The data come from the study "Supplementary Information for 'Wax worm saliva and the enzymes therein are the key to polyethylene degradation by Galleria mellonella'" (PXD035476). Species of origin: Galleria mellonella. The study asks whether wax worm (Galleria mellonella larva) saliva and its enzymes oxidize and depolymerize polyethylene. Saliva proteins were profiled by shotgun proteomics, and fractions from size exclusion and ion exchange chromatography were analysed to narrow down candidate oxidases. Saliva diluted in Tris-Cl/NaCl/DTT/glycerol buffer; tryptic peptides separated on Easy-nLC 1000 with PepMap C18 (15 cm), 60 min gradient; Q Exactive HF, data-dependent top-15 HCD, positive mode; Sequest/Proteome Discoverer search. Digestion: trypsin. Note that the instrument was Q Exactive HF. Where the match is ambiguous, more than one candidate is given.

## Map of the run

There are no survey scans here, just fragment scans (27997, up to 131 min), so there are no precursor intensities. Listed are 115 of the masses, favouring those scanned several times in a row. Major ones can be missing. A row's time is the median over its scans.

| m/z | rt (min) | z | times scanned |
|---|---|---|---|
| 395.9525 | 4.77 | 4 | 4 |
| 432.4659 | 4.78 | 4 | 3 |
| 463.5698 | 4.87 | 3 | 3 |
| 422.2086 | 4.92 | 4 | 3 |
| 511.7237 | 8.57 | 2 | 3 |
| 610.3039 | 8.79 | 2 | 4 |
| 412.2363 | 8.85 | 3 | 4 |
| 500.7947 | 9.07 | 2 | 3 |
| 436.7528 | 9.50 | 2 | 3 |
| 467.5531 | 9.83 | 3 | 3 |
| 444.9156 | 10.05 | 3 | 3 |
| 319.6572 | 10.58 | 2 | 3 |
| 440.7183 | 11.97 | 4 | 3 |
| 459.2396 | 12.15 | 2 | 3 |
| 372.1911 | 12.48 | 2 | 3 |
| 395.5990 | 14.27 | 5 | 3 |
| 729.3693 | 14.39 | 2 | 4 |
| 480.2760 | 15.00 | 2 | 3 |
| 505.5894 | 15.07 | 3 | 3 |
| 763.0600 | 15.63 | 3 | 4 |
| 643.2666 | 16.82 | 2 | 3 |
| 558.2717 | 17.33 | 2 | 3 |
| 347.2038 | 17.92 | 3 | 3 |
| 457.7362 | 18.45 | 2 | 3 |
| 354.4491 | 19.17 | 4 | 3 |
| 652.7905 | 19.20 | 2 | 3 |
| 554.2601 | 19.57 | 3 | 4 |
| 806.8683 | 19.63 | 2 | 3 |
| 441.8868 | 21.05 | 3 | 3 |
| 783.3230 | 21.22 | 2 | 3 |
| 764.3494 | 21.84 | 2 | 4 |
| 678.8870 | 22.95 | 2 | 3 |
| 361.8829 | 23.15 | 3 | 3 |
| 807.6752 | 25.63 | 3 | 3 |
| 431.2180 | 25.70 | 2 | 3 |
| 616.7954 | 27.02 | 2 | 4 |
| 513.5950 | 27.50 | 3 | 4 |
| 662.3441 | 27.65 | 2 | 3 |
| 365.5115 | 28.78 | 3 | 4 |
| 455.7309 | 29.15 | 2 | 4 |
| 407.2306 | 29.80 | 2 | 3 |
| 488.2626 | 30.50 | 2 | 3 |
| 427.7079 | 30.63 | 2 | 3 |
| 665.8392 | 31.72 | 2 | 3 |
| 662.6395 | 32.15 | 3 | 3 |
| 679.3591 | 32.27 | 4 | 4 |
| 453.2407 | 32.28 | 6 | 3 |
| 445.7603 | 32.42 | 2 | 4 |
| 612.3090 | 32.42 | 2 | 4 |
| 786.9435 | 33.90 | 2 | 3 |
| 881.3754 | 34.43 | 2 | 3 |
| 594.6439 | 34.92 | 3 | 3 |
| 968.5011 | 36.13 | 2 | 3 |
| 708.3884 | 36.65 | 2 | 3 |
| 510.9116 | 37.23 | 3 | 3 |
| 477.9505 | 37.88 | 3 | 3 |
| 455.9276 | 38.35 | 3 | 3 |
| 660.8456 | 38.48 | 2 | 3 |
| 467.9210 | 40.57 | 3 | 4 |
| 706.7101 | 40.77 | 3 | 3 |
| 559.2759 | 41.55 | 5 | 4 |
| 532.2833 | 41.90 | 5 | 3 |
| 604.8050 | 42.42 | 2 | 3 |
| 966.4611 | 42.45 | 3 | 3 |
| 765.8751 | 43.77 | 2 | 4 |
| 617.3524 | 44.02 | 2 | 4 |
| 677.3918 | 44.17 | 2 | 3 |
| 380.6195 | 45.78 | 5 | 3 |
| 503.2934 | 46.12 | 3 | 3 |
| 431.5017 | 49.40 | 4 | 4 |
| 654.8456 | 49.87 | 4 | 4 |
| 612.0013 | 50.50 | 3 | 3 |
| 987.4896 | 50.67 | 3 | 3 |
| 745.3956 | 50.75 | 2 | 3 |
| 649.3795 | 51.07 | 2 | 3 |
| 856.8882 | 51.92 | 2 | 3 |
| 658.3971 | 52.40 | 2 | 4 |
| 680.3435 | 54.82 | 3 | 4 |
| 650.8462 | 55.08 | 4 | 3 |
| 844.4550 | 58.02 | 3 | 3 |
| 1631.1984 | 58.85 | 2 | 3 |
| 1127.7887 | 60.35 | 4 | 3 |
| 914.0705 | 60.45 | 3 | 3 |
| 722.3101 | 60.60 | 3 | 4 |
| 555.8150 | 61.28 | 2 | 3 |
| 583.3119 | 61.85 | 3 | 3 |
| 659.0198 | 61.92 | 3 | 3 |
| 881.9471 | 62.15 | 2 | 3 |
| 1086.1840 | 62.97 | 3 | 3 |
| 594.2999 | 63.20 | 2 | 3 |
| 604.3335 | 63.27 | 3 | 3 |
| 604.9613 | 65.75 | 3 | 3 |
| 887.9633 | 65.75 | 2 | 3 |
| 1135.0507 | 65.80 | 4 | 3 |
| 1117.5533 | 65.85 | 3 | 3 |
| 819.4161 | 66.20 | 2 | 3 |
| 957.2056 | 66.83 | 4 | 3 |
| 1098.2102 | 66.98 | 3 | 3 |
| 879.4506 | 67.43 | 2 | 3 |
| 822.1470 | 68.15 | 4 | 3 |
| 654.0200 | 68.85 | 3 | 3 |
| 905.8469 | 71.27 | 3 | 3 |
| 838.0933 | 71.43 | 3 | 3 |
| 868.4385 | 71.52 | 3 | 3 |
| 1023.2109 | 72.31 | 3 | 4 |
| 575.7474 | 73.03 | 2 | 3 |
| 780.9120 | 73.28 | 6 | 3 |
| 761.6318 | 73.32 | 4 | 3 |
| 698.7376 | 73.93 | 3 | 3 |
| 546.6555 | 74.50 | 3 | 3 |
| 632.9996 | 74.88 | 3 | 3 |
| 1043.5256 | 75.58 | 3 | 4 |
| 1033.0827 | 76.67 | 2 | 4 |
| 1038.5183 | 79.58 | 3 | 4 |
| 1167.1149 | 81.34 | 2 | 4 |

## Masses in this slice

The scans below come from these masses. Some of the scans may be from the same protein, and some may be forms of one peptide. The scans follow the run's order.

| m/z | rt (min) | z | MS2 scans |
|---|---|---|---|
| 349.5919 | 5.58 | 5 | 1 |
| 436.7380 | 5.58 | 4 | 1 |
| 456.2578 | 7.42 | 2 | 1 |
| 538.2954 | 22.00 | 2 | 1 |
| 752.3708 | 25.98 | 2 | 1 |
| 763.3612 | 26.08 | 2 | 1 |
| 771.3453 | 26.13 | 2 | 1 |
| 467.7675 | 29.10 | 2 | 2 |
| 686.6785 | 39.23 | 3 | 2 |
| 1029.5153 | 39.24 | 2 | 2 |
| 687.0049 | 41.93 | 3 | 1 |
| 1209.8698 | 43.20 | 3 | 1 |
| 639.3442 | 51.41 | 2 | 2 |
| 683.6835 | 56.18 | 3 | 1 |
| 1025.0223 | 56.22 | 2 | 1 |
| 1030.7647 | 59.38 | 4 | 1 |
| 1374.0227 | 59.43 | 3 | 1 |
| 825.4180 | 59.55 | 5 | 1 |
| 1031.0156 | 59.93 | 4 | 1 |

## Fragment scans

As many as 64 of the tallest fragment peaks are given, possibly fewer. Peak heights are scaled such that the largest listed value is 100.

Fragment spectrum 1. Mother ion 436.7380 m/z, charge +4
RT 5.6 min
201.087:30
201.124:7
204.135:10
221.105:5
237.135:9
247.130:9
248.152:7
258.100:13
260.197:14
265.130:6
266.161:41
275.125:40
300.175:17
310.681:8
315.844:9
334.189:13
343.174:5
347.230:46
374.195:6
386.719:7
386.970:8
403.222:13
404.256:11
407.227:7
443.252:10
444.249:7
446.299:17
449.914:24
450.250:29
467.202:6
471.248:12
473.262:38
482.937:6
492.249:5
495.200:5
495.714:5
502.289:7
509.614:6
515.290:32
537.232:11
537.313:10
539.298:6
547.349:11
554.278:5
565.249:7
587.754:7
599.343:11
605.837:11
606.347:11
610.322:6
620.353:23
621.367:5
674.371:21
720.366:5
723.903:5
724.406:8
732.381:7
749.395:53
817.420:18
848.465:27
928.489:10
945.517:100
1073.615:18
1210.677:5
Annotation: y3 at 407.227, y5 at 620.353, y5(2+) at 310.681, y6 at 749.395, y7 at 848.465, y8 at 945.517, y8(2+) at 473.262, y8(3+) at 315.844, y9 at 1073.615, y9(2+) at 537.313, y10 at 1210.677, y10(2+) at 605.837, y11(2+) at 674.371, y11(3+) at 449.914, y12(2+) at 723.903, y12(3+) at 482.937, y13(3+) at 515.290, y13(4+) at 386.719, b2 at 201.087, y8-NH3 at 928.489, b10-NH3(2+) at 554.278, internal-VH at 237.135, internal-HH-CO at 247.130, internal-HK at 266.161, internal-HH at 275.125, internal-PVH at 334.189, internal-EGR at 343.174, internal-VHH at 374.195, internal-HHK at 403.222, internal-PVHH at 471.248, internal-VHHK at 502.289, internal-PVEGR at 539.298, internal-PVHHK at 599.343, y13(4+) M+1 at 386.970, y11(3+) M+1 at 450.250, y12(2+) M+1 at 724.406
Call: AEPVHHKPVEGRPYK
Chance of being right: 99%
Protein: Hemolin (C7ASJ3)

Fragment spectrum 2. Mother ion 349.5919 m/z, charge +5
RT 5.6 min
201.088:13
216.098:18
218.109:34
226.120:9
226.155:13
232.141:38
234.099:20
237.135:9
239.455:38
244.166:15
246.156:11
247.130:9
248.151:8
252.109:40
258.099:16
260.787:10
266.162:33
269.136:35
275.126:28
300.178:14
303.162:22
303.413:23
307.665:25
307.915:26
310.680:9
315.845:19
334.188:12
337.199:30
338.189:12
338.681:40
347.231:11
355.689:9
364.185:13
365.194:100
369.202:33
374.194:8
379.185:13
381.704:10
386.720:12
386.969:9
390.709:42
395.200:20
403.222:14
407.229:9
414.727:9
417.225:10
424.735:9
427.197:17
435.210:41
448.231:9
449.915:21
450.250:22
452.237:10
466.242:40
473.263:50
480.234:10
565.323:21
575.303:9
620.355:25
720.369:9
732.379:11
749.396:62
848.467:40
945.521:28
The same neutral mass as scan 1, in a different charge state and at about the same time. The peaks in common include scan 1's y5, y5(2+), y6, y7, y8, y8(2+), y8(3+) and y11(3+).
Annotation: y3 at 407.229, y5 at 620.355, y5(2+) at 310.680, y6 at 749.396, y7 at 848.467, y7(2+) at 424.735, y8 at 945.521, y8(2+) at 473.263, y8(3+) at 315.845, y11(3+) at 449.915, b2 at 201.088, y6-NH3 at 732.379, internal-PVH at 334.188, internal-VHH at 374.194, internal-HHK at 403.222, internal-RPY at 417.225, y11(3+) M+1 at 450.250
Call: AEPVHHKPVEGRPYK
Chance of being right: 99%
Protein: Hemolin (C7ASJ3)

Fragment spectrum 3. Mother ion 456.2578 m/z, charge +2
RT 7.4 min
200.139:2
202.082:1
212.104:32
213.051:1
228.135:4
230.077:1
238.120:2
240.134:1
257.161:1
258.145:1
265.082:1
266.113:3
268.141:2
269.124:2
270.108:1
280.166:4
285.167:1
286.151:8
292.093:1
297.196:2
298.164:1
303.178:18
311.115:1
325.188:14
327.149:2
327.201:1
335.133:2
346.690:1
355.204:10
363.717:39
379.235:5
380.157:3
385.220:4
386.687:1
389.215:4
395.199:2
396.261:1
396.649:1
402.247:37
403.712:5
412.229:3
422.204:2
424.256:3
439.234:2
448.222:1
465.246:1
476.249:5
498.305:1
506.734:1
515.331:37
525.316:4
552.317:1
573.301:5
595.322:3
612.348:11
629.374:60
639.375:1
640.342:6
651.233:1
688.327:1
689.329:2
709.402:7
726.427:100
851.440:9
Annotation: y2 at 303.178, y3 at 402.247, y4 at 515.331, y5 at 629.374, y6 at 726.427, y6(2+) at 363.717, y2-H2O at 285.167, y2-NH3 at 286.151, y3-NH3 at 385.220, y4-NH3 at 498.305, y5-NH3 at 612.348, y6-NH3 at 709.402, y6-NH3(2+) at 355.204, y7-NH3(2+) at 412.229, b3-NH3 at 266.113, b4-NH3 at 380.157, internal-NI-CO at 200.139, internal-NP at 212.104, internal-NI at 228.135, internal-PNI at 325.188, internal-NIV at 327.201, internal-PNIV at 424.256, internal-NPNI at 439.234, internal-PNIVQ at 552.317
Call: ANPNIVQR
Chance of being right: 99%
Protein: Hemolin (C7ASJ3)

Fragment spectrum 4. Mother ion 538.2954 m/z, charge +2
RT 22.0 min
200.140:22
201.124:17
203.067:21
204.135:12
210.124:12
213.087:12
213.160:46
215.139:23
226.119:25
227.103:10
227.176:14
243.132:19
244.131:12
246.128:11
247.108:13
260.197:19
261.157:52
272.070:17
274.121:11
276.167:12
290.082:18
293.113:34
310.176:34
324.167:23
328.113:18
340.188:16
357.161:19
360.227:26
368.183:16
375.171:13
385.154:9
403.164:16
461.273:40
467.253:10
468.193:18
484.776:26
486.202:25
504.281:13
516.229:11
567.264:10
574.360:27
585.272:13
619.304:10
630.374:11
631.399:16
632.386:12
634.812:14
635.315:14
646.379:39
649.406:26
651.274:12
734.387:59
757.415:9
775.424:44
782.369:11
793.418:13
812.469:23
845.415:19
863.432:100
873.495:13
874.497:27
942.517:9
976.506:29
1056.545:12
Annotation: y2 at 261.157, y3 at 360.227, y4 at 461.273, y5 at 574.360, y6 at 734.387, y7 at 863.432, b2 at 213.160, y2-NH3 at 244.131, y7-H2O at 845.415, internal-C(+57.02)LT-H2O at 357.161, internal-C(+57.02)LT at 375.171, internal-LEC(+57.02)-H2O at 385.154, internal-LEC(+57.02) at 403.164
Call: VLEC(+57.02)LTVNK
Chance of being right: 99%
Protein: Hemolin (C7ASJ3)

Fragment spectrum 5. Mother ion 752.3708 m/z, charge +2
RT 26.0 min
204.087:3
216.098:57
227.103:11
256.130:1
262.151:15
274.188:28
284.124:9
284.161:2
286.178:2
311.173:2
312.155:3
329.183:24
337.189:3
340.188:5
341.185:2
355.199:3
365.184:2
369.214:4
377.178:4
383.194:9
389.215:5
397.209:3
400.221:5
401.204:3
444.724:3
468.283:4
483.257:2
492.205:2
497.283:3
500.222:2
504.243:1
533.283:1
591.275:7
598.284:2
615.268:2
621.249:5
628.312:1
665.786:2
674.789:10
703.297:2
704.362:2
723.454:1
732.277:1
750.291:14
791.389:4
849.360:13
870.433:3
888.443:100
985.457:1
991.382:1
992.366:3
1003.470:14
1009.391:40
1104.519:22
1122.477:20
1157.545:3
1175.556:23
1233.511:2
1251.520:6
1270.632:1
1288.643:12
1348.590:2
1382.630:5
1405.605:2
Annotation: y2 at 274.188, y3 at 389.215, y4 at 504.243, y5 at 591.275, y6 at 704.362, y7 at 791.389, y8 at 888.443, y8(2+) at 444.724, y9 at 1003.470, y10 at 1104.519, y11 at 1175.556, y12 at 1288.643, b2 at 216.098, b3 at 329.183, b4 at 400.221, y8-H2O at 870.433, y9-H2O at 985.457, y11-H2O at 1157.545, y12-H2O at 1270.632, b3-H2O at 311.173, b3-NH3 at 312.155, b4-NH3 at 383.194, b5-H2O at 483.257, b6-H2O at 598.284, internal-LAT at 286.178, internal-LATD at 401.204
Call: SQLATDPSISDDVR
Chance of being right: 99%
Protein: Hemolin (C7ASJ3)
Looks chimeric with: VGPEIC(+57.02)VEEDDSR, charge 2, m/z 752.83; its peaks: y2 at 262.151, y3 at 377.178, y4 at 492.205, y5 at 621.249, y6 at 750.291, y7 at 849.360, y8 at 1009.391, y9 at 1122.477, y10 at 1251.520

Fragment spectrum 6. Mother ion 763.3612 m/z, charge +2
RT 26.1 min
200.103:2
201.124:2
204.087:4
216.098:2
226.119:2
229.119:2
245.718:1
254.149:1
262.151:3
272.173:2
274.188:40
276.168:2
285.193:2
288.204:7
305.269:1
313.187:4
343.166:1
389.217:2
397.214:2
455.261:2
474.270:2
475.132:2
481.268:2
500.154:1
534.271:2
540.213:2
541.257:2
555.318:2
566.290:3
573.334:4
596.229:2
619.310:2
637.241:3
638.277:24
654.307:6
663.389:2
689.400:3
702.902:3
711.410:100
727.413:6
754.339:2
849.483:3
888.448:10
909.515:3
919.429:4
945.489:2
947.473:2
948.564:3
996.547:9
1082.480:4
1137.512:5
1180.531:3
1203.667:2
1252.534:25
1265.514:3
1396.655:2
Annotation: no assignments
Call: unidentified

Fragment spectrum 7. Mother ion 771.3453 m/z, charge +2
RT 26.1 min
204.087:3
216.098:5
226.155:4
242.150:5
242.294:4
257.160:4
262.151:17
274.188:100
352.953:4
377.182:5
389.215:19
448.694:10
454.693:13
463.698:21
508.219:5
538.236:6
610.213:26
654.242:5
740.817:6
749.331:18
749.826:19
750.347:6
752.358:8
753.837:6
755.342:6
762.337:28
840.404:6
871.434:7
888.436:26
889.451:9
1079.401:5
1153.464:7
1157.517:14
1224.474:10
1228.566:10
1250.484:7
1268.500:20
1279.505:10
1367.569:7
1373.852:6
Annotation: y2 at 274.188, y3 at 389.215, y8 at 888.436, b2 at 216.098, b6 at 654.242, b11 at 1153.464, b12 at 1268.500, b13 at 1367.569, y2-NH3 at 257.160, b12-H2O at 1250.484, precursor-H2O(2+) at 762.337, internal-QL at 242.150
Call: SQLATDPSISDDVR + a calcium ion in place of two protons (+37.947 Da) (site open)
Chance of being right: 25%
Protein: Hemolin (C7ASJ3), if the peptide is right

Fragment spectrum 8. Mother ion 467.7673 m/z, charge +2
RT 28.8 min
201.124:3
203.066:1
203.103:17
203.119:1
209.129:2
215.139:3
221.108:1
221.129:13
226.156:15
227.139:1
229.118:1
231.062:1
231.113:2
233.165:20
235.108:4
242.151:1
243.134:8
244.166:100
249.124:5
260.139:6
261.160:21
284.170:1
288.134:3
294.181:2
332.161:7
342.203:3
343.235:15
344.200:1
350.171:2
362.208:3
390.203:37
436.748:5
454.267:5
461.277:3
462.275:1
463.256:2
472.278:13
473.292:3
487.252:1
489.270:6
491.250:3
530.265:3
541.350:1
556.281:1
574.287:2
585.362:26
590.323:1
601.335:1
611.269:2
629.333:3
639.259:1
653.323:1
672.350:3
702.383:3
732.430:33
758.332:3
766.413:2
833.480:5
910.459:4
Annotation: y2 at 244.166, y3 at 343.235, y4 at 472.278, y5 at 585.362, y6 at 732.430, y7 at 833.480, b2 at 203.103, b3 at 350.171, b4 at 463.256, y2-H2O at 226.156, y2-NH3 at 227.139, y4-H2O at 454.267, b3-H2O at 332.161, b5-H2O at 574.287, internal-EV-CO at 201.124, internal-LE-CO at 215.139, internal-TF-CO at 221.129, internal-EV at 229.118, internal-TF-H2O at 231.113, internal-FL-CO at 233.165, internal-LE at 243.134, internal-TF at 249.124, internal-FL at 261.160, internal-LEV at 342.203, internal-TFL-H2O at 344.200, internal-TFL at 362.208, internal-FLE at 390.203, internal-FLEV at 489.270, internal-TFLE at 491.250
Call: TTFLEVPK
Chance of being right: 99%
Protein: Hemolin (C7ASJ3)

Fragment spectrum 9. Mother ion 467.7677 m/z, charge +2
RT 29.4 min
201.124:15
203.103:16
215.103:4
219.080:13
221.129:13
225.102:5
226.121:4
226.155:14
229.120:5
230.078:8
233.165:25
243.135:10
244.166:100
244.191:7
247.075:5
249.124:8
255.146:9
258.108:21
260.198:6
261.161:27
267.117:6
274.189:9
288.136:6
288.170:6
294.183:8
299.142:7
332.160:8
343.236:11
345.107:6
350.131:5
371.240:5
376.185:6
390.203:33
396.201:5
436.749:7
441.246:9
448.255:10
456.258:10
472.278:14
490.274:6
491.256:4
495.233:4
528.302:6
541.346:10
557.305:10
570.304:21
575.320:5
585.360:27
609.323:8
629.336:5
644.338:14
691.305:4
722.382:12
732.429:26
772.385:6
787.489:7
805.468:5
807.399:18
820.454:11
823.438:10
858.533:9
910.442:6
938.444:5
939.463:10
Same precursor as scan 8. The peaks in common include that scan's b2, y2, y3, y4, y5 and y6.
Annotation: y2 at 244.166, y3 at 343.236, y4 at 472.278, y5 at 585.360, y6 at 732.429, b2 at 203.103, y2-H2O at 226.155, b3-H2O at 332.160, internal-FLE at 390.203
Call: TTFLEVPK
Chance of being right: 99%
Protein: Hemolin (C7ASJ3)

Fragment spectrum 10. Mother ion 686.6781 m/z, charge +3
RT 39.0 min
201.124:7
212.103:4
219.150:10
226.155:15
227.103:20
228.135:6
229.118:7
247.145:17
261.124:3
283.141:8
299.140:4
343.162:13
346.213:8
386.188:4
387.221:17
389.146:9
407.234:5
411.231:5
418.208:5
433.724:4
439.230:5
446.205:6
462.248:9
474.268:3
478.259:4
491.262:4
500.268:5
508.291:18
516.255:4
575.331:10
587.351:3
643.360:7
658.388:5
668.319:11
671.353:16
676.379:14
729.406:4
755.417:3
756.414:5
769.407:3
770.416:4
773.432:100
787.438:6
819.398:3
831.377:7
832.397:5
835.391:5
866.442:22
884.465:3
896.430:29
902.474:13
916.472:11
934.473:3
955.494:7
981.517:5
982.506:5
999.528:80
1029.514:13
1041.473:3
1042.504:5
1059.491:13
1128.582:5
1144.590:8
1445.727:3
Annotation: y3 at 462.248, y4 at 575.331, y5 at 676.379, y6 at 773.432, y6(2+) at 387.221, y7 at 902.474, y8 at 999.528, y8(2+) at 500.268, b2 at 229.118, b3 at 389.146, b8 at 896.430, b9 at 1059.491, y6-H2O at 755.417, y7-H2O at 884.465, y8-H2O at 981.517, y8-NH3 at 982.506, y8-H2O(2+) at 491.262, y9-H2O at 1144.590, b5-NH3(2+) at 299.140, a2 at 201.124, precursor(2+) at 1029.514, internal-PN at 212.103, internal-PK at 226.155, internal-PE at 227.103, internal-YP at 261.124, internal-PNA at 283.141, internal-C(+57.02)PK at 386.188, internal-PNAY at 446.205, internal-PKPNA at 508.291, internal-PKPNAY at 671.353
Call: LDC(+57.02)PKPNAYPEPTITWR
Chance of being right: 99%
Protein: Hemolin (C7ASJ3)

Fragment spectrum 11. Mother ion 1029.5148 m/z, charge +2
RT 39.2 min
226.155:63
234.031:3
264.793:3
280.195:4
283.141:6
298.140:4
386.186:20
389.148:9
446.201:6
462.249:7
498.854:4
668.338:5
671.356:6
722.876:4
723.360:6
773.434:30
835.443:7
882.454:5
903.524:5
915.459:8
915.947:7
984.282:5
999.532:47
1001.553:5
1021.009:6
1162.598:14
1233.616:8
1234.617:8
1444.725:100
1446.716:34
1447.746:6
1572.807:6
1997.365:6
Same neutral mass as scan 10, at another charge and at about the same time. The peaks in common include scan 10's b3, y3, y6 and y8.
Annotation: y3 at 462.249, y6 at 773.434, y8 at 999.532, y9 at 1162.598, y10 at 1233.616, y12 at 1444.725, y12(2+) at 722.876, y13 at 1572.807, y14(2+) at 835.443, y15(2+) at 915.459, b3 at 389.148, precursor-NH3(2+) at 1021.009, internal-PK at 226.155, internal-PNA at 283.141, internal-C(+57.02)PK at 386.186, internal-PKPNAY at 671.356, y10 M+1 at 1234.617
Call: LDC(+57.02)PKPNAYPEPTITWR
Chance of being right: 99%
Protein: Hemolin (C7ASJ3)

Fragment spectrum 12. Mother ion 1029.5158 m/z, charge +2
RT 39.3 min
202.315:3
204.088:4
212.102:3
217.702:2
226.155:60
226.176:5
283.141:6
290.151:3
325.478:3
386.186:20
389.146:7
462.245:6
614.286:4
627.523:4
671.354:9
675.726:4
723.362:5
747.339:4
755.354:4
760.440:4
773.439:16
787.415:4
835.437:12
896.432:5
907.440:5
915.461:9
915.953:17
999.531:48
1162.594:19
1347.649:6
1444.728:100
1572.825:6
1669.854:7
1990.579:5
The same precursor as scan 11 and at about the same time. The peaks in common include that scan's y3, y6, y8, y9, y12, y13, y14(2+) and y15(2+).
Annotation: y3 at 462.245, y6 at 773.439, y8 at 999.531, y9 at 1162.594, y11 at 1347.649, y12 at 1444.728, y13 at 1572.825, y14 at 1669.854, y14(2+) at 835.437, y15(2+) at 915.461, b3 at 389.146, b5 at 614.286, b8 at 896.432, internal-PN at 212.102, internal-PK at 226.155, internal-PNA at 283.141, internal-C(+57.02)PK at 386.186, internal-PKPNAY at 671.354
Call: LDC(+57.02)PKPNAYPEPTITWR
Chance of being right: 99%
Protein: Hemolin (C7ASJ3)

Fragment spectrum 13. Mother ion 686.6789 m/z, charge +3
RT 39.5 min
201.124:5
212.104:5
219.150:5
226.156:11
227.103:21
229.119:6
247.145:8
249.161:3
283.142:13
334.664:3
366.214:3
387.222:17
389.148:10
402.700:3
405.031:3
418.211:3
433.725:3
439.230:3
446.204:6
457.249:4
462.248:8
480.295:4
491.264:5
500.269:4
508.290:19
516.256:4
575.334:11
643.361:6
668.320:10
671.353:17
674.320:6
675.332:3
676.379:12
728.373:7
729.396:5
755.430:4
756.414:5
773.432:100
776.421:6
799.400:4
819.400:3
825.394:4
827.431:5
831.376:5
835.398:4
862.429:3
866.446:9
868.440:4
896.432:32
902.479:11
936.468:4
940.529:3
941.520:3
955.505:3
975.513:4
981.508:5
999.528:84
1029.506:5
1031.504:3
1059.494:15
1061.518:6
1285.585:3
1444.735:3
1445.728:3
The same neutral mass as scan 11, in a different charge state and at about the same time. Recurring here: that scan's b3, y3, y6, y8 and y12.
Annotation: y3 at 462.248, y4 at 575.334, y5 at 676.379, y6 at 773.432, y6(2+) at 387.222, y7 at 902.479, y8 at 999.528, y8(2+) at 500.269, y12 at 1444.735, b2 at 229.119, b3 at 389.148, b7 at 825.394, b8 at 896.432, b9 at 1059.494, b11 at 1285.585, y6-H2O at 755.430, y6-NH3 at 756.414, y8-H2O at 981.508, y8-H2O(2+) at 491.264, a2 at 201.124, a8 at 868.440, a9 at 1031.504, precursor(2+) at 1029.506, internal-PN at 212.104, internal-PK at 226.156, internal-PE at 227.103, internal-PNA at 283.142, internal-PNAY at 446.204, internal-PKPNA at 508.290, internal-PKPNAY at 671.353, y12 M+1 at 1445.728
Call: LDC(+57.02)PKPNAYPEPTITWR
Chance of being right: 99%
Protein: Hemolin (C7ASJ3)

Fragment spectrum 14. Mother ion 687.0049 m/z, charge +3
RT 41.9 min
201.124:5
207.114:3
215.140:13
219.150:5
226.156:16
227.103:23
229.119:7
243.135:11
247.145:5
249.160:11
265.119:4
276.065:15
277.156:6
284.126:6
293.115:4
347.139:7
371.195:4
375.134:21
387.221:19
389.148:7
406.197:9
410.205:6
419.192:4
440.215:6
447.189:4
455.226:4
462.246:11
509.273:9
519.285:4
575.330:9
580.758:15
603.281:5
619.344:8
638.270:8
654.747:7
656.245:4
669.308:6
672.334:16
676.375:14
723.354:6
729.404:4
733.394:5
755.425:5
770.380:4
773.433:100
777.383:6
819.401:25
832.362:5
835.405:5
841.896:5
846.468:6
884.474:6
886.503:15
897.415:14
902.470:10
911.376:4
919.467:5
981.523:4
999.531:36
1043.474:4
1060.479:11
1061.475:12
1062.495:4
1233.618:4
Against scan 12, this peptide measures about 0.98 Da heavier. Shared peaks include that scan's b3, y3, y6 and y8. Moved by the same mass: scan 12's b8 to 897.415.
Annotation: y3 at 462.246, y4 at 575.330, y5 at 676.375, y6 at 773.433, y6(2+) at 387.221, y7 at 902.470, y8 at 999.531, y10 at 1233.618, y12(2+) at 723.354, b2 at 229.119, b3 at 389.148, b8 at 897.415, b9 at 1060.479, y6-H2O at 755.425, y7-H2O at 884.474, y8-H2O at 981.523, a2 at 201.124, internal-TI at 215.140, internal-PK at 226.156, internal-PE at 227.103, internal-DC(+57.02) at 276.065, internal-PN(+0.98)A at 284.126, internal-PN(+0.98)AY at 447.189, internal-PKPN(+0.98)A at 509.273, internal-PKPN(+0.98)AY at 672.334, b9 M+1 at 1061.475
Call: LDC(+57.02)PKPN(+0.98)AYPEPTITWR
Chance of being right: 95%
Protein: Hemolin (C7ASJ3)

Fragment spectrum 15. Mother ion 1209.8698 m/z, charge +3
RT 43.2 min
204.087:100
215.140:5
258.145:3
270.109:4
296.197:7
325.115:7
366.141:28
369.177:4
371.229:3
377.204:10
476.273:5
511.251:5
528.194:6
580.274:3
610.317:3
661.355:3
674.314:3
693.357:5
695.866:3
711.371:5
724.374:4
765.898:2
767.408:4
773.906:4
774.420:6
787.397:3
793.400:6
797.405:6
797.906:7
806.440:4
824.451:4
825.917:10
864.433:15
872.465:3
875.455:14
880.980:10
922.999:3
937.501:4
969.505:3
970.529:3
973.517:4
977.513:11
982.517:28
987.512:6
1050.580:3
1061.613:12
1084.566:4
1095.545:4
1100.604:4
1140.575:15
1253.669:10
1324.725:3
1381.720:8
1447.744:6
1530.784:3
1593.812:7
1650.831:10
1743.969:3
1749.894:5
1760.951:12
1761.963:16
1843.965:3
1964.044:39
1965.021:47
Annotation: y3 at 377.204, y4 at 476.273, y6 at 661.355, y8 at 937.501, y9 at 1050.580, y13(2+) at 695.866, y14 at 1447.744, y14(2+) at 724.374, y15(2+) at 773.906, b2 at 215.140, b4 at 371.229, b8 at 711.371, b9 at 824.451, b10 at 987.512, b11 at 1100.604, y2-H2O at 258.145, b3-H2O at 296.197, b8-H2O at 693.357, b9-H2O at 806.440, b10-H2O at 969.505, HexNAc oxonium at 204.087, HexHexNAc oxonium at 366.141, Hex2HexNAc oxonium at 528.194, Y0(2+) at 880.980, Y1(2+) at 982.517, Y0 at 1760.951, Y1 at 1964.044, internal-GPD at 270.109, internal-VGPD at 369.177, Y0 M+1 at 1761.963
Call: ITVGPDGALYIAN(+1864.63)VTEK picked at isotope +2
Chance of being right: 90%
Protein: Hemolin (C7ASJ3)

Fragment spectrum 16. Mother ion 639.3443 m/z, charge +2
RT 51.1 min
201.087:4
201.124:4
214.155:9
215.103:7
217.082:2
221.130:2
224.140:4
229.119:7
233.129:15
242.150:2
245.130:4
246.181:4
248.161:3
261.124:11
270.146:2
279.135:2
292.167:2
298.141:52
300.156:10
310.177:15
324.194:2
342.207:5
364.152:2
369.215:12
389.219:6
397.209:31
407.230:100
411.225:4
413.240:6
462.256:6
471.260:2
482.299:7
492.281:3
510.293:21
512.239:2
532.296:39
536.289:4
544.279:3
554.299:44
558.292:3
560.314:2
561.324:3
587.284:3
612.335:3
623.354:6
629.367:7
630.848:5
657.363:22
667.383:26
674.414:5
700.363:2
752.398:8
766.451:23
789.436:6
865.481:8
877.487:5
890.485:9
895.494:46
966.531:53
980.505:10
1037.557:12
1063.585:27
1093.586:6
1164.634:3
Annotation: y2 at 310.177, y3 at 407.230, y4 at 554.299, y5 at 667.383, y6 at 766.451, y7 at 895.494, y8 at 966.531, y9 at 1063.585, y9(2+) at 532.296, b2 at 215.103, b5 at 512.239, y2-H2O at 292.167, y3-H2O at 389.219, y4-H2O at 536.289, y7-H2O at 877.487, internal-AE at 201.087, internal-EV-CO at 201.124, internal-EV at 229.119, internal-PY-CO at 233.129, internal-FP at 245.130, internal-PY at 261.124, internal-PAE at 298.141, internal-AEV at 300.156, internal-VPAE at 397.209, internal-AEVL at 413.240, internal-PAEVL at 510.293, internal-PAEVLF at 657.363
Call: DVPAEVLFPYK
Chance of being right: 99%
Protein: Hemolin (C7ASJ3)

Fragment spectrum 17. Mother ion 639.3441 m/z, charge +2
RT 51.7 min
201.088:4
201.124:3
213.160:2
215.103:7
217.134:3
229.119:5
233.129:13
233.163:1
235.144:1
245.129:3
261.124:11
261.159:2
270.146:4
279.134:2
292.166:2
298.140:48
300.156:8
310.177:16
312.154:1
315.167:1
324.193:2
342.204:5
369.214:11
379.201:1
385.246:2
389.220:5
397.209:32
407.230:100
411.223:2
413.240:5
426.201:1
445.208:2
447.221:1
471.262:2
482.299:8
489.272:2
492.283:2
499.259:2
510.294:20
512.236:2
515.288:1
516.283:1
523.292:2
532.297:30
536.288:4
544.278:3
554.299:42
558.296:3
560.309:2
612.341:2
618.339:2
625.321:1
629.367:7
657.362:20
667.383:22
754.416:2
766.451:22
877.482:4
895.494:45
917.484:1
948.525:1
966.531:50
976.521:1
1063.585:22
The same precursor as scan 16. The peaks in common include scan 16's y3, y4, y5, y6, y7, y8, y9 and y9(2+).
Annotation: y2 at 310.177, y3 at 407.230, y4 at 554.299, y5 at 667.383, y6 at 766.451, y7 at 895.494, y8 at 966.531, y9 at 1063.585, y9(2+) at 532.297, b2 at 215.103, b3 at 312.154, b5 at 512.236, y2-H2O at 292.166, y3-H2O at 389.220, y4-H2O at 536.288, y7-H2O at 877.482, y8-H2O at 948.525, y9-H2O(2+) at 523.292, internal-AE at 201.088, internal-EV-CO at 201.124, internal-VL at 213.160, internal-FP-CO at 217.134, internal-EV at 229.119, internal-PY-CO at 233.129, internal-LF-CO at 233.163, internal-FP at 245.129, internal-PY at 261.124, internal-LF at 261.159, internal-PAE at 298.140, internal-AEV at 300.156, internal-EVL-H2O at 324.193, internal-EVL at 342.204, internal-VPAE at 397.209, internal-AEVL at 413.240, internal-EVLF at 489.272, internal-PAEVL at 510.294, internal-PAEVLF at 657.362
Call: DVPAEVLFPYK
Chance of being right: 99%
Protein: Hemolin (C7ASJ3)

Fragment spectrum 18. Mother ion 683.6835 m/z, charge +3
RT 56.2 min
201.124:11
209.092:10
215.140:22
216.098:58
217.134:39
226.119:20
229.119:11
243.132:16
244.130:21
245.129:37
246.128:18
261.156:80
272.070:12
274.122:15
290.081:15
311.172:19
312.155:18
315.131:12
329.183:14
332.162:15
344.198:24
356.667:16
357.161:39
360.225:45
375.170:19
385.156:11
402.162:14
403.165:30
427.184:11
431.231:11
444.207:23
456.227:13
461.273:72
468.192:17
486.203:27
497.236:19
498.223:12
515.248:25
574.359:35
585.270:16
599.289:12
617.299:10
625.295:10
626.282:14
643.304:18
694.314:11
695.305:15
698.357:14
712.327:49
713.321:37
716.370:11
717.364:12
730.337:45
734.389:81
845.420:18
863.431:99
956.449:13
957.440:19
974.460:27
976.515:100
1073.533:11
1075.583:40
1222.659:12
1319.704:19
Against scan 4, this peptide measures about 973.45 Da heavier. Recurring here: that scan's y2, y3, y4, y5, y6 and y7.
Annotation: y2 at 261.156, y3 at 360.225, y4 at 461.273, y5 at 574.359, y6 at 734.389, y7 at 863.431, y8 at 976.515, y9 at 1075.583, y10 at 1222.659, y11 at 1319.704, b2 at 216.098, b3 at 329.183, b4 at 444.207, b5 at 515.248, b6 at 643.304, b7 at 730.337, b9 at 974.460, b10 at 1073.533, y2-NH3 at 244.130, y6-H2O at 716.370, y6-NH3 at 717.364, y7-H2O at 845.420, b3-H2O at 311.172, b3-NH3 at 312.155, b4-NH3 at 427.184, b5-H2O at 497.236, b5-NH3 at 498.223, b6-H2O at 625.295, b6-NH3 at 626.282, b7-H2O at 712.327, b9-H2O at 956.449, b9-NH3 at 957.440, internal-TV at 201.124, internal-TL at 215.140, internal-PF-CO at 217.134, internal-LD at 229.119, internal-LE at 243.132, internal-PF at 245.129, internal-C(+57.02)L-CO at 246.128, internal-EC(+57.02)-H2O at 272.070, internal-C(+57.02)L at 274.122, internal-EC(+57.02) at 290.081, internal-DAQ at 315.131, internal-SPF at 332.162, internal-PFV at 344.198, internal-C(+57.02)LT-H2O at 357.161, internal-C(+57.02)LT at 375.170, internal-LEC(+57.02)-H2O at 385.156, internal-DAQS at 402.162, internal-LEC(+57.02) at 403.165, internal-SPFV at 431.231
Call: NTLDAQSPFVLEC(+57.02)LTVNK
Chance of being right: 99%
Protein: Hemolin (C7ASJ3)

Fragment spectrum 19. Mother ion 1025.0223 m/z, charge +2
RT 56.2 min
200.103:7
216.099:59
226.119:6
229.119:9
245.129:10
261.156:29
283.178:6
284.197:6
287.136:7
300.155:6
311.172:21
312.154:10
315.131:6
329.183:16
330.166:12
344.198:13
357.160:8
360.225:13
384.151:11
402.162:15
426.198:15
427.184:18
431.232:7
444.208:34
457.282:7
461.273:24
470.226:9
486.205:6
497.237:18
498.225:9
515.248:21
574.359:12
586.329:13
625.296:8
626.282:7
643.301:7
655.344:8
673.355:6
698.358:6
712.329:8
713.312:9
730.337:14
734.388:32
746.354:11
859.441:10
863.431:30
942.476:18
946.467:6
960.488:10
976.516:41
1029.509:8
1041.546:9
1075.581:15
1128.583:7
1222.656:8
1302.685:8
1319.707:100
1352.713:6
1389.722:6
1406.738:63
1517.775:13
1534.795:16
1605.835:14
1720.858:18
Same neutral mass as scan 18, at another charge and at about the same time. Recurring here: scan 18's y4, y5, y6, y7, y8, y9, y10 and y11.
Annotation: y2 at 261.156, y3 at 360.225, y4 at 461.273, y5 at 574.359, y6 at 734.388, y7 at 863.431, y8 at 976.516, y9 at 1075.581, y10 at 1222.656, y11 at 1319.707, y12 at 1406.738, y13 at 1534.795, y14 at 1605.835, y15 at 1720.858, b2 at 216.099, b3 at 329.183, b4 at 444.208, b5 at 515.248, b6 at 643.301, b7 at 730.337, y11-NH3 at 1302.685, y12-NH3 at 1389.722, y13-NH3 at 1517.775, b3-H2O at 311.172, b3-NH3 at 312.154, b4-H2O at 426.198, b4-NH3 at 427.184, b5-H2O at 497.237, b5-NH3 at 498.225, b6-H2O at 625.296, b6-NH3 at 626.282, b7-H2O at 712.329, b7-NH3 at 713.312, internal-AQ at 200.103, internal-LD at 229.119, internal-PF at 245.129, internal-AQS at 287.136, internal-LDA at 300.155, internal-DAQ at 315.131, internal-TLD at 330.166, internal-PFV at 344.198, internal-DAQS at 402.162, internal-SPFV at 431.232, internal-PFVL at 457.282, internal-PFVLE at 586.329, internal-PFVLEC(+57.02) at 746.354
Call: NTLDAQSPFVLEC(+57.02)LTVNK
Chance of being right: 99%
Protein: Hemolin (C7ASJ3)

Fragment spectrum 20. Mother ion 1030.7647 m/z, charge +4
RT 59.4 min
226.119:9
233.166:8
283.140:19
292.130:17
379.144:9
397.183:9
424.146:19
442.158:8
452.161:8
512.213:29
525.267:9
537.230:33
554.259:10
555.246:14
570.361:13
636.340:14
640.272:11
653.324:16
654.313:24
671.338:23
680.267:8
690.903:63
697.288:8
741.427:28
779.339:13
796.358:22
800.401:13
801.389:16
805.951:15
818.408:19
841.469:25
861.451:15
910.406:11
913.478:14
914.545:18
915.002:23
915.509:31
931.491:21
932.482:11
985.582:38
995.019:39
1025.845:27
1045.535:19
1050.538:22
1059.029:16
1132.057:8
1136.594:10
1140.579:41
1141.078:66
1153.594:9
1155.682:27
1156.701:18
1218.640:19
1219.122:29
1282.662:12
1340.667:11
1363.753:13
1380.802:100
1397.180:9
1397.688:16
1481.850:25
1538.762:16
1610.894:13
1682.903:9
Annotation: y5 at 570.361, y8 at 914.545, y9 at 985.582, y11 at 1155.682, y13 at 1380.802, y13(2+) at 690.903, y14 at 1481.850, y14(2+) at 741.427, y15 at 1610.894, y15(2+) at 805.951, y16(2+) at 841.469, y17(2+) at 915.002, y18(2+) at 995.019, y20(2+) at 1140.579, y23(2+) at 1282.662, y25(2+) at 1397.180, y28(3+) at 1025.845, b7 at 671.338, b8 at 818.408, b9 at 931.491, b10 at 1045.535, y19-NH3(2+) at 1050.538, y20-NH3(2+) at 1132.057, b5-NH3 at 442.158, b6-H2O at 554.259, b6-NH3 at 555.246, b7-H2O at 653.324, b7-NH3 at 654.313, b8-H2O at 800.401, b8-NH3 at 801.389, b9-H2O at 913.478, internal-PQ at 226.119, internal-PGQ at 283.140, internal-YQ at 292.130, internal-C(+57.02)FA at 379.144, internal-NPGQ at 397.183, internal-YQC(+57.02) at 452.161, internal-PGQND at 512.213, internal-PGQNDQ at 640.272, y17(2+) M+1 at 915.509, y20(2+) M+1 at 1141.078, y25(2+) M+1 at 1397.688
Call: QGEGSLVFINPGQNDQGVYQC(+57.02)FAETPQGIASTRPINVK
Chance of being right: 99%
Protein: Hemolin (C7ASJ3)

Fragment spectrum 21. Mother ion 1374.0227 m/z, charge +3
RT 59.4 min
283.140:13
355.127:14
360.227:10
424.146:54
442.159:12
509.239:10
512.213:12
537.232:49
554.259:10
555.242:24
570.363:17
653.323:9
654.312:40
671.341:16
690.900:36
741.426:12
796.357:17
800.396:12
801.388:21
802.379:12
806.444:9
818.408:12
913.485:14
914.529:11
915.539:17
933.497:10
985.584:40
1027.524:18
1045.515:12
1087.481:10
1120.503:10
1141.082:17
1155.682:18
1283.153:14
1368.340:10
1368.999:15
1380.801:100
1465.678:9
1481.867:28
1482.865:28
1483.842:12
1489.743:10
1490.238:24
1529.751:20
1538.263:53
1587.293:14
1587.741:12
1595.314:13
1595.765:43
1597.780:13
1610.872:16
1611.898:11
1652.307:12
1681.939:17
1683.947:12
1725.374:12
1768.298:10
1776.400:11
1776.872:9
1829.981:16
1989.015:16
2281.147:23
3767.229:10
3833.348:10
Same neutral mass as scan 20, in a different charge state and at about the same time. The peaks in common include scan 20's y8, y9, y11, y13, y13(2+), y14, y14(2+) and y15.
Annotation: y3 at 360.227, y5 at 570.363, y8 at 914.529, y9 at 985.584, y11 at 1155.682, y13 at 1380.801, y13(2+) at 690.900, y14 at 1481.867, y14(2+) at 741.426, y15 at 1610.872, y16 at 1681.939, y18 at 1989.015, y27(2+) at 1489.743, y28(2+) at 1538.263, y31(2+) at 1725.374, b7 at 671.341, b8 at 818.408, b10 at 1045.515, y28-NH3(2+) at 1529.751, b4-NH3 at 355.127, b5-NH3 at 442.159, b6-H2O at 554.259, b6-NH3 at 555.242, b7-H2O at 653.323, b7-NH3 at 654.312, b8-H2O at 800.396, b8-NH3 at 801.388, b9-H2O at 913.485, b10-H2O at 1027.524, precursor-NH3(3+) at 1368.340, internal-PGQ at 283.140, internal-PGQND at 512.213, y14 M+1 at 1482.865, y27(2+) M+1 at 1490.238
Call: QGEGSLVFINPGQNDQGVYQC(+57.02)FAETPQGIASTRPINVK
Chance of being right: 90%
Protein: Hemolin (C7ASJ3)

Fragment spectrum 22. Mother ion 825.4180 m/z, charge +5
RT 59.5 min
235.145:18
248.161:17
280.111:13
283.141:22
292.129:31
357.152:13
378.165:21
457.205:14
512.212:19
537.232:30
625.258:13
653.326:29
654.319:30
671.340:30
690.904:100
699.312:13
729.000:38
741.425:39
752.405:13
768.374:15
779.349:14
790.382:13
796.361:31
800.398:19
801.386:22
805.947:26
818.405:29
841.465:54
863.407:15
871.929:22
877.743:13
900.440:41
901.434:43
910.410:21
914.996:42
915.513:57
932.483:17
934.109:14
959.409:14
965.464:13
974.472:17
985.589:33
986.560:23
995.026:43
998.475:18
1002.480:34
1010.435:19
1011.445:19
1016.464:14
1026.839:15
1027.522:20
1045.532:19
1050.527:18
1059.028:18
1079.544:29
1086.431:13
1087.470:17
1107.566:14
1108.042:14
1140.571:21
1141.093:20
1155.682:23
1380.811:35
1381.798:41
Annotation: y9 at 985.589, y11 at 1155.682, y13 at 1380.811, y13(2+) at 690.904, y14(2+) at 741.425, y15(2+) at 805.947, y16(2+) at 841.465, y17(2+) at 914.996, y18(2+) at 995.026, y19(2+) at 1059.028, y20(2+) at 1140.571, y26(3+) at 974.472, b7 at 671.340, b8 at 818.405, b10 at 1045.532, y19-NH3(2+) at 1050.527, b7-H2O at 653.326, b7-NH3 at 654.319, b8-H2O at 800.398, b8-NH3 at 801.386, b10-H2O at 1027.522, internal-PGQ at 283.141, internal-YQ at 292.129, internal-PGQND at 512.212
Call: QGEGSLVFINPGQNDQGVYQC(+57.02)FAETPQGIASTRPINVK picked at isotope +3
Chance of being right: 85%
Protein: Hemolin (C7ASJ3)

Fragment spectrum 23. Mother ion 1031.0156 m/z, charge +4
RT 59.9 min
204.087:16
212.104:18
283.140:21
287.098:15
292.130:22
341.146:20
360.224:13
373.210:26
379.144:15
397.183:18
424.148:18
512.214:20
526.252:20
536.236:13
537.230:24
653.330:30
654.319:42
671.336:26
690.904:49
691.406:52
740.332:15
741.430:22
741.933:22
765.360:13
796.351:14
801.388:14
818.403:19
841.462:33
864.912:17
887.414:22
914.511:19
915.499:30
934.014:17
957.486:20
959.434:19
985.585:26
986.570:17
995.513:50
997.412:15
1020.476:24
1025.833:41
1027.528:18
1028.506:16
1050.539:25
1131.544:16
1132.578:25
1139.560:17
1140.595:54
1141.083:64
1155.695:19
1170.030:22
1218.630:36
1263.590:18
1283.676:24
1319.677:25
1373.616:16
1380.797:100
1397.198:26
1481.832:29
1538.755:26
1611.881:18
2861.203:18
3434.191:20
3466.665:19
Annotation: y3 at 360.224, y9 at 985.585, y11 at 1155.695, y13 at 1380.797, y13(2+) at 690.904, y14 at 1481.832, y14(2+) at 741.430, y16(2+) at 841.462, y20(2+) at 1140.595, y22(2+) at 1218.630, y25(2+) at 1397.198, y28(3+) at 1025.833, b7 at 671.336, b8 at 818.403, y19-NH3(2+) at 1050.539, b7-H2O at 653.330, b7-NH3 at 654.319, b8-NH3 at 801.388, b10-H2O at 1027.528, b10-NH3 at 1028.506, internal-PGQ at 283.140, internal-IAST at 373.210, internal-C(+57.02)FA at 379.144, internal-NPGQ at 397.183, internal-PGQND at 512.214, y13(2+) M+1 at 691.406, y14(2+) M+1 at 741.933
Call: QGEGSLVFINPGQNDQGVYQC(+57.02)FAETPQGIASTRPINVK picked at isotope +1
Chance of being right: 80%
Protein: Hemolin (C7ASJ3), if the peptide is right

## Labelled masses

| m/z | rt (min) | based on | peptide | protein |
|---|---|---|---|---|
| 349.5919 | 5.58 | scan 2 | AEPVHHKPVEGRPYK | Hemolin (C7ASJ3) |
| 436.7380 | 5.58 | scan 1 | AEPVHHKPVEGRPYK | Hemolin (C7ASJ3) |
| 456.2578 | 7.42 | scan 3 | ANPNIVQR | Hemolin (C7ASJ3) |
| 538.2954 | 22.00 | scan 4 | VLEC(+57.02)LTVNK | Hemolin (C7ASJ3) |
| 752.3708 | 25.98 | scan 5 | SQLATDPSISDDVR | Hemolin (C7ASJ3) |
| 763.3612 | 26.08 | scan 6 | no label | - |
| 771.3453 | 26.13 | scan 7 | SQLATDPSISDDVR with a calcium ion in place of two protons (+37.947 Da) (unlocalised) (only a guess) | Hemolin (C7ASJ3), if the peptide is right |
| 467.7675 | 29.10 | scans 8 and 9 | TTFLEVPK | Hemolin (C7ASJ3) |
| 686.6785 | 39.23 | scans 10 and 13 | LDC(+57.02)PKPNAYPEPTITWR | Hemolin (C7ASJ3) |
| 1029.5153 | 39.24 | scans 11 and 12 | LDC(+57.02)PKPNAYPEPTITWR | Hemolin (C7ASJ3) |
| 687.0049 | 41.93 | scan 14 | LDC(+57.02)PKPN(+0.98)AYPEPTITWR | Hemolin (C7ASJ3) |
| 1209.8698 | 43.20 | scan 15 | ITVGPDGALYIAN(+1864.63)VTEK picked at isotope +2 | Hemolin (C7ASJ3) |
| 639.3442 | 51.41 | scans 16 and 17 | DVPAEVLFPYK | Hemolin (C7ASJ3) |
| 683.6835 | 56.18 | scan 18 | NTLDAQSPFVLEC(+57.02)LTVNK | Hemolin (C7ASJ3) |
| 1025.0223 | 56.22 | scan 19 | NTLDAQSPFVLEC(+57.02)LTVNK | Hemolin (C7ASJ3) |
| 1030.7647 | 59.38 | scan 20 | QGEGSLVFINPGQNDQGVYQC(+57.02)FAETPQGIASTRPINVK | Hemolin (C7ASJ3) |
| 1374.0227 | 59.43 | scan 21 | QGEGSLVFINPGQNDQGVYQC(+57.02)FAETPQGIASTRPINVK | Hemolin (C7ASJ3) |
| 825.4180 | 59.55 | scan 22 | QGEGSLVFINPGQNDQGVYQC(+57.02)FAETPQGIASTRPINVK picked at isotope +3 | Hemolin (C7ASJ3) |
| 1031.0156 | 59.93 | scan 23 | QGEGSLVFINPGQNDQGVYQC(+57.02)FAETPQGIASTRPINVK picked at isotope +1 (uncertain) | Hemolin (C7ASJ3), if the peptide is right |

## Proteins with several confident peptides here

- Scans 1, 2, 3, 4, 5, 8, 9, 10, 11, 12, 13, 14, 15, 16, 17, 18, 19, 20, 21 and 22: 10 peptides of Hemolin (C7ASJ3). These scans cover residues 30-58, 78-177 and 181-197 of its 421 residues. Scans 7 and 23 may belong here too.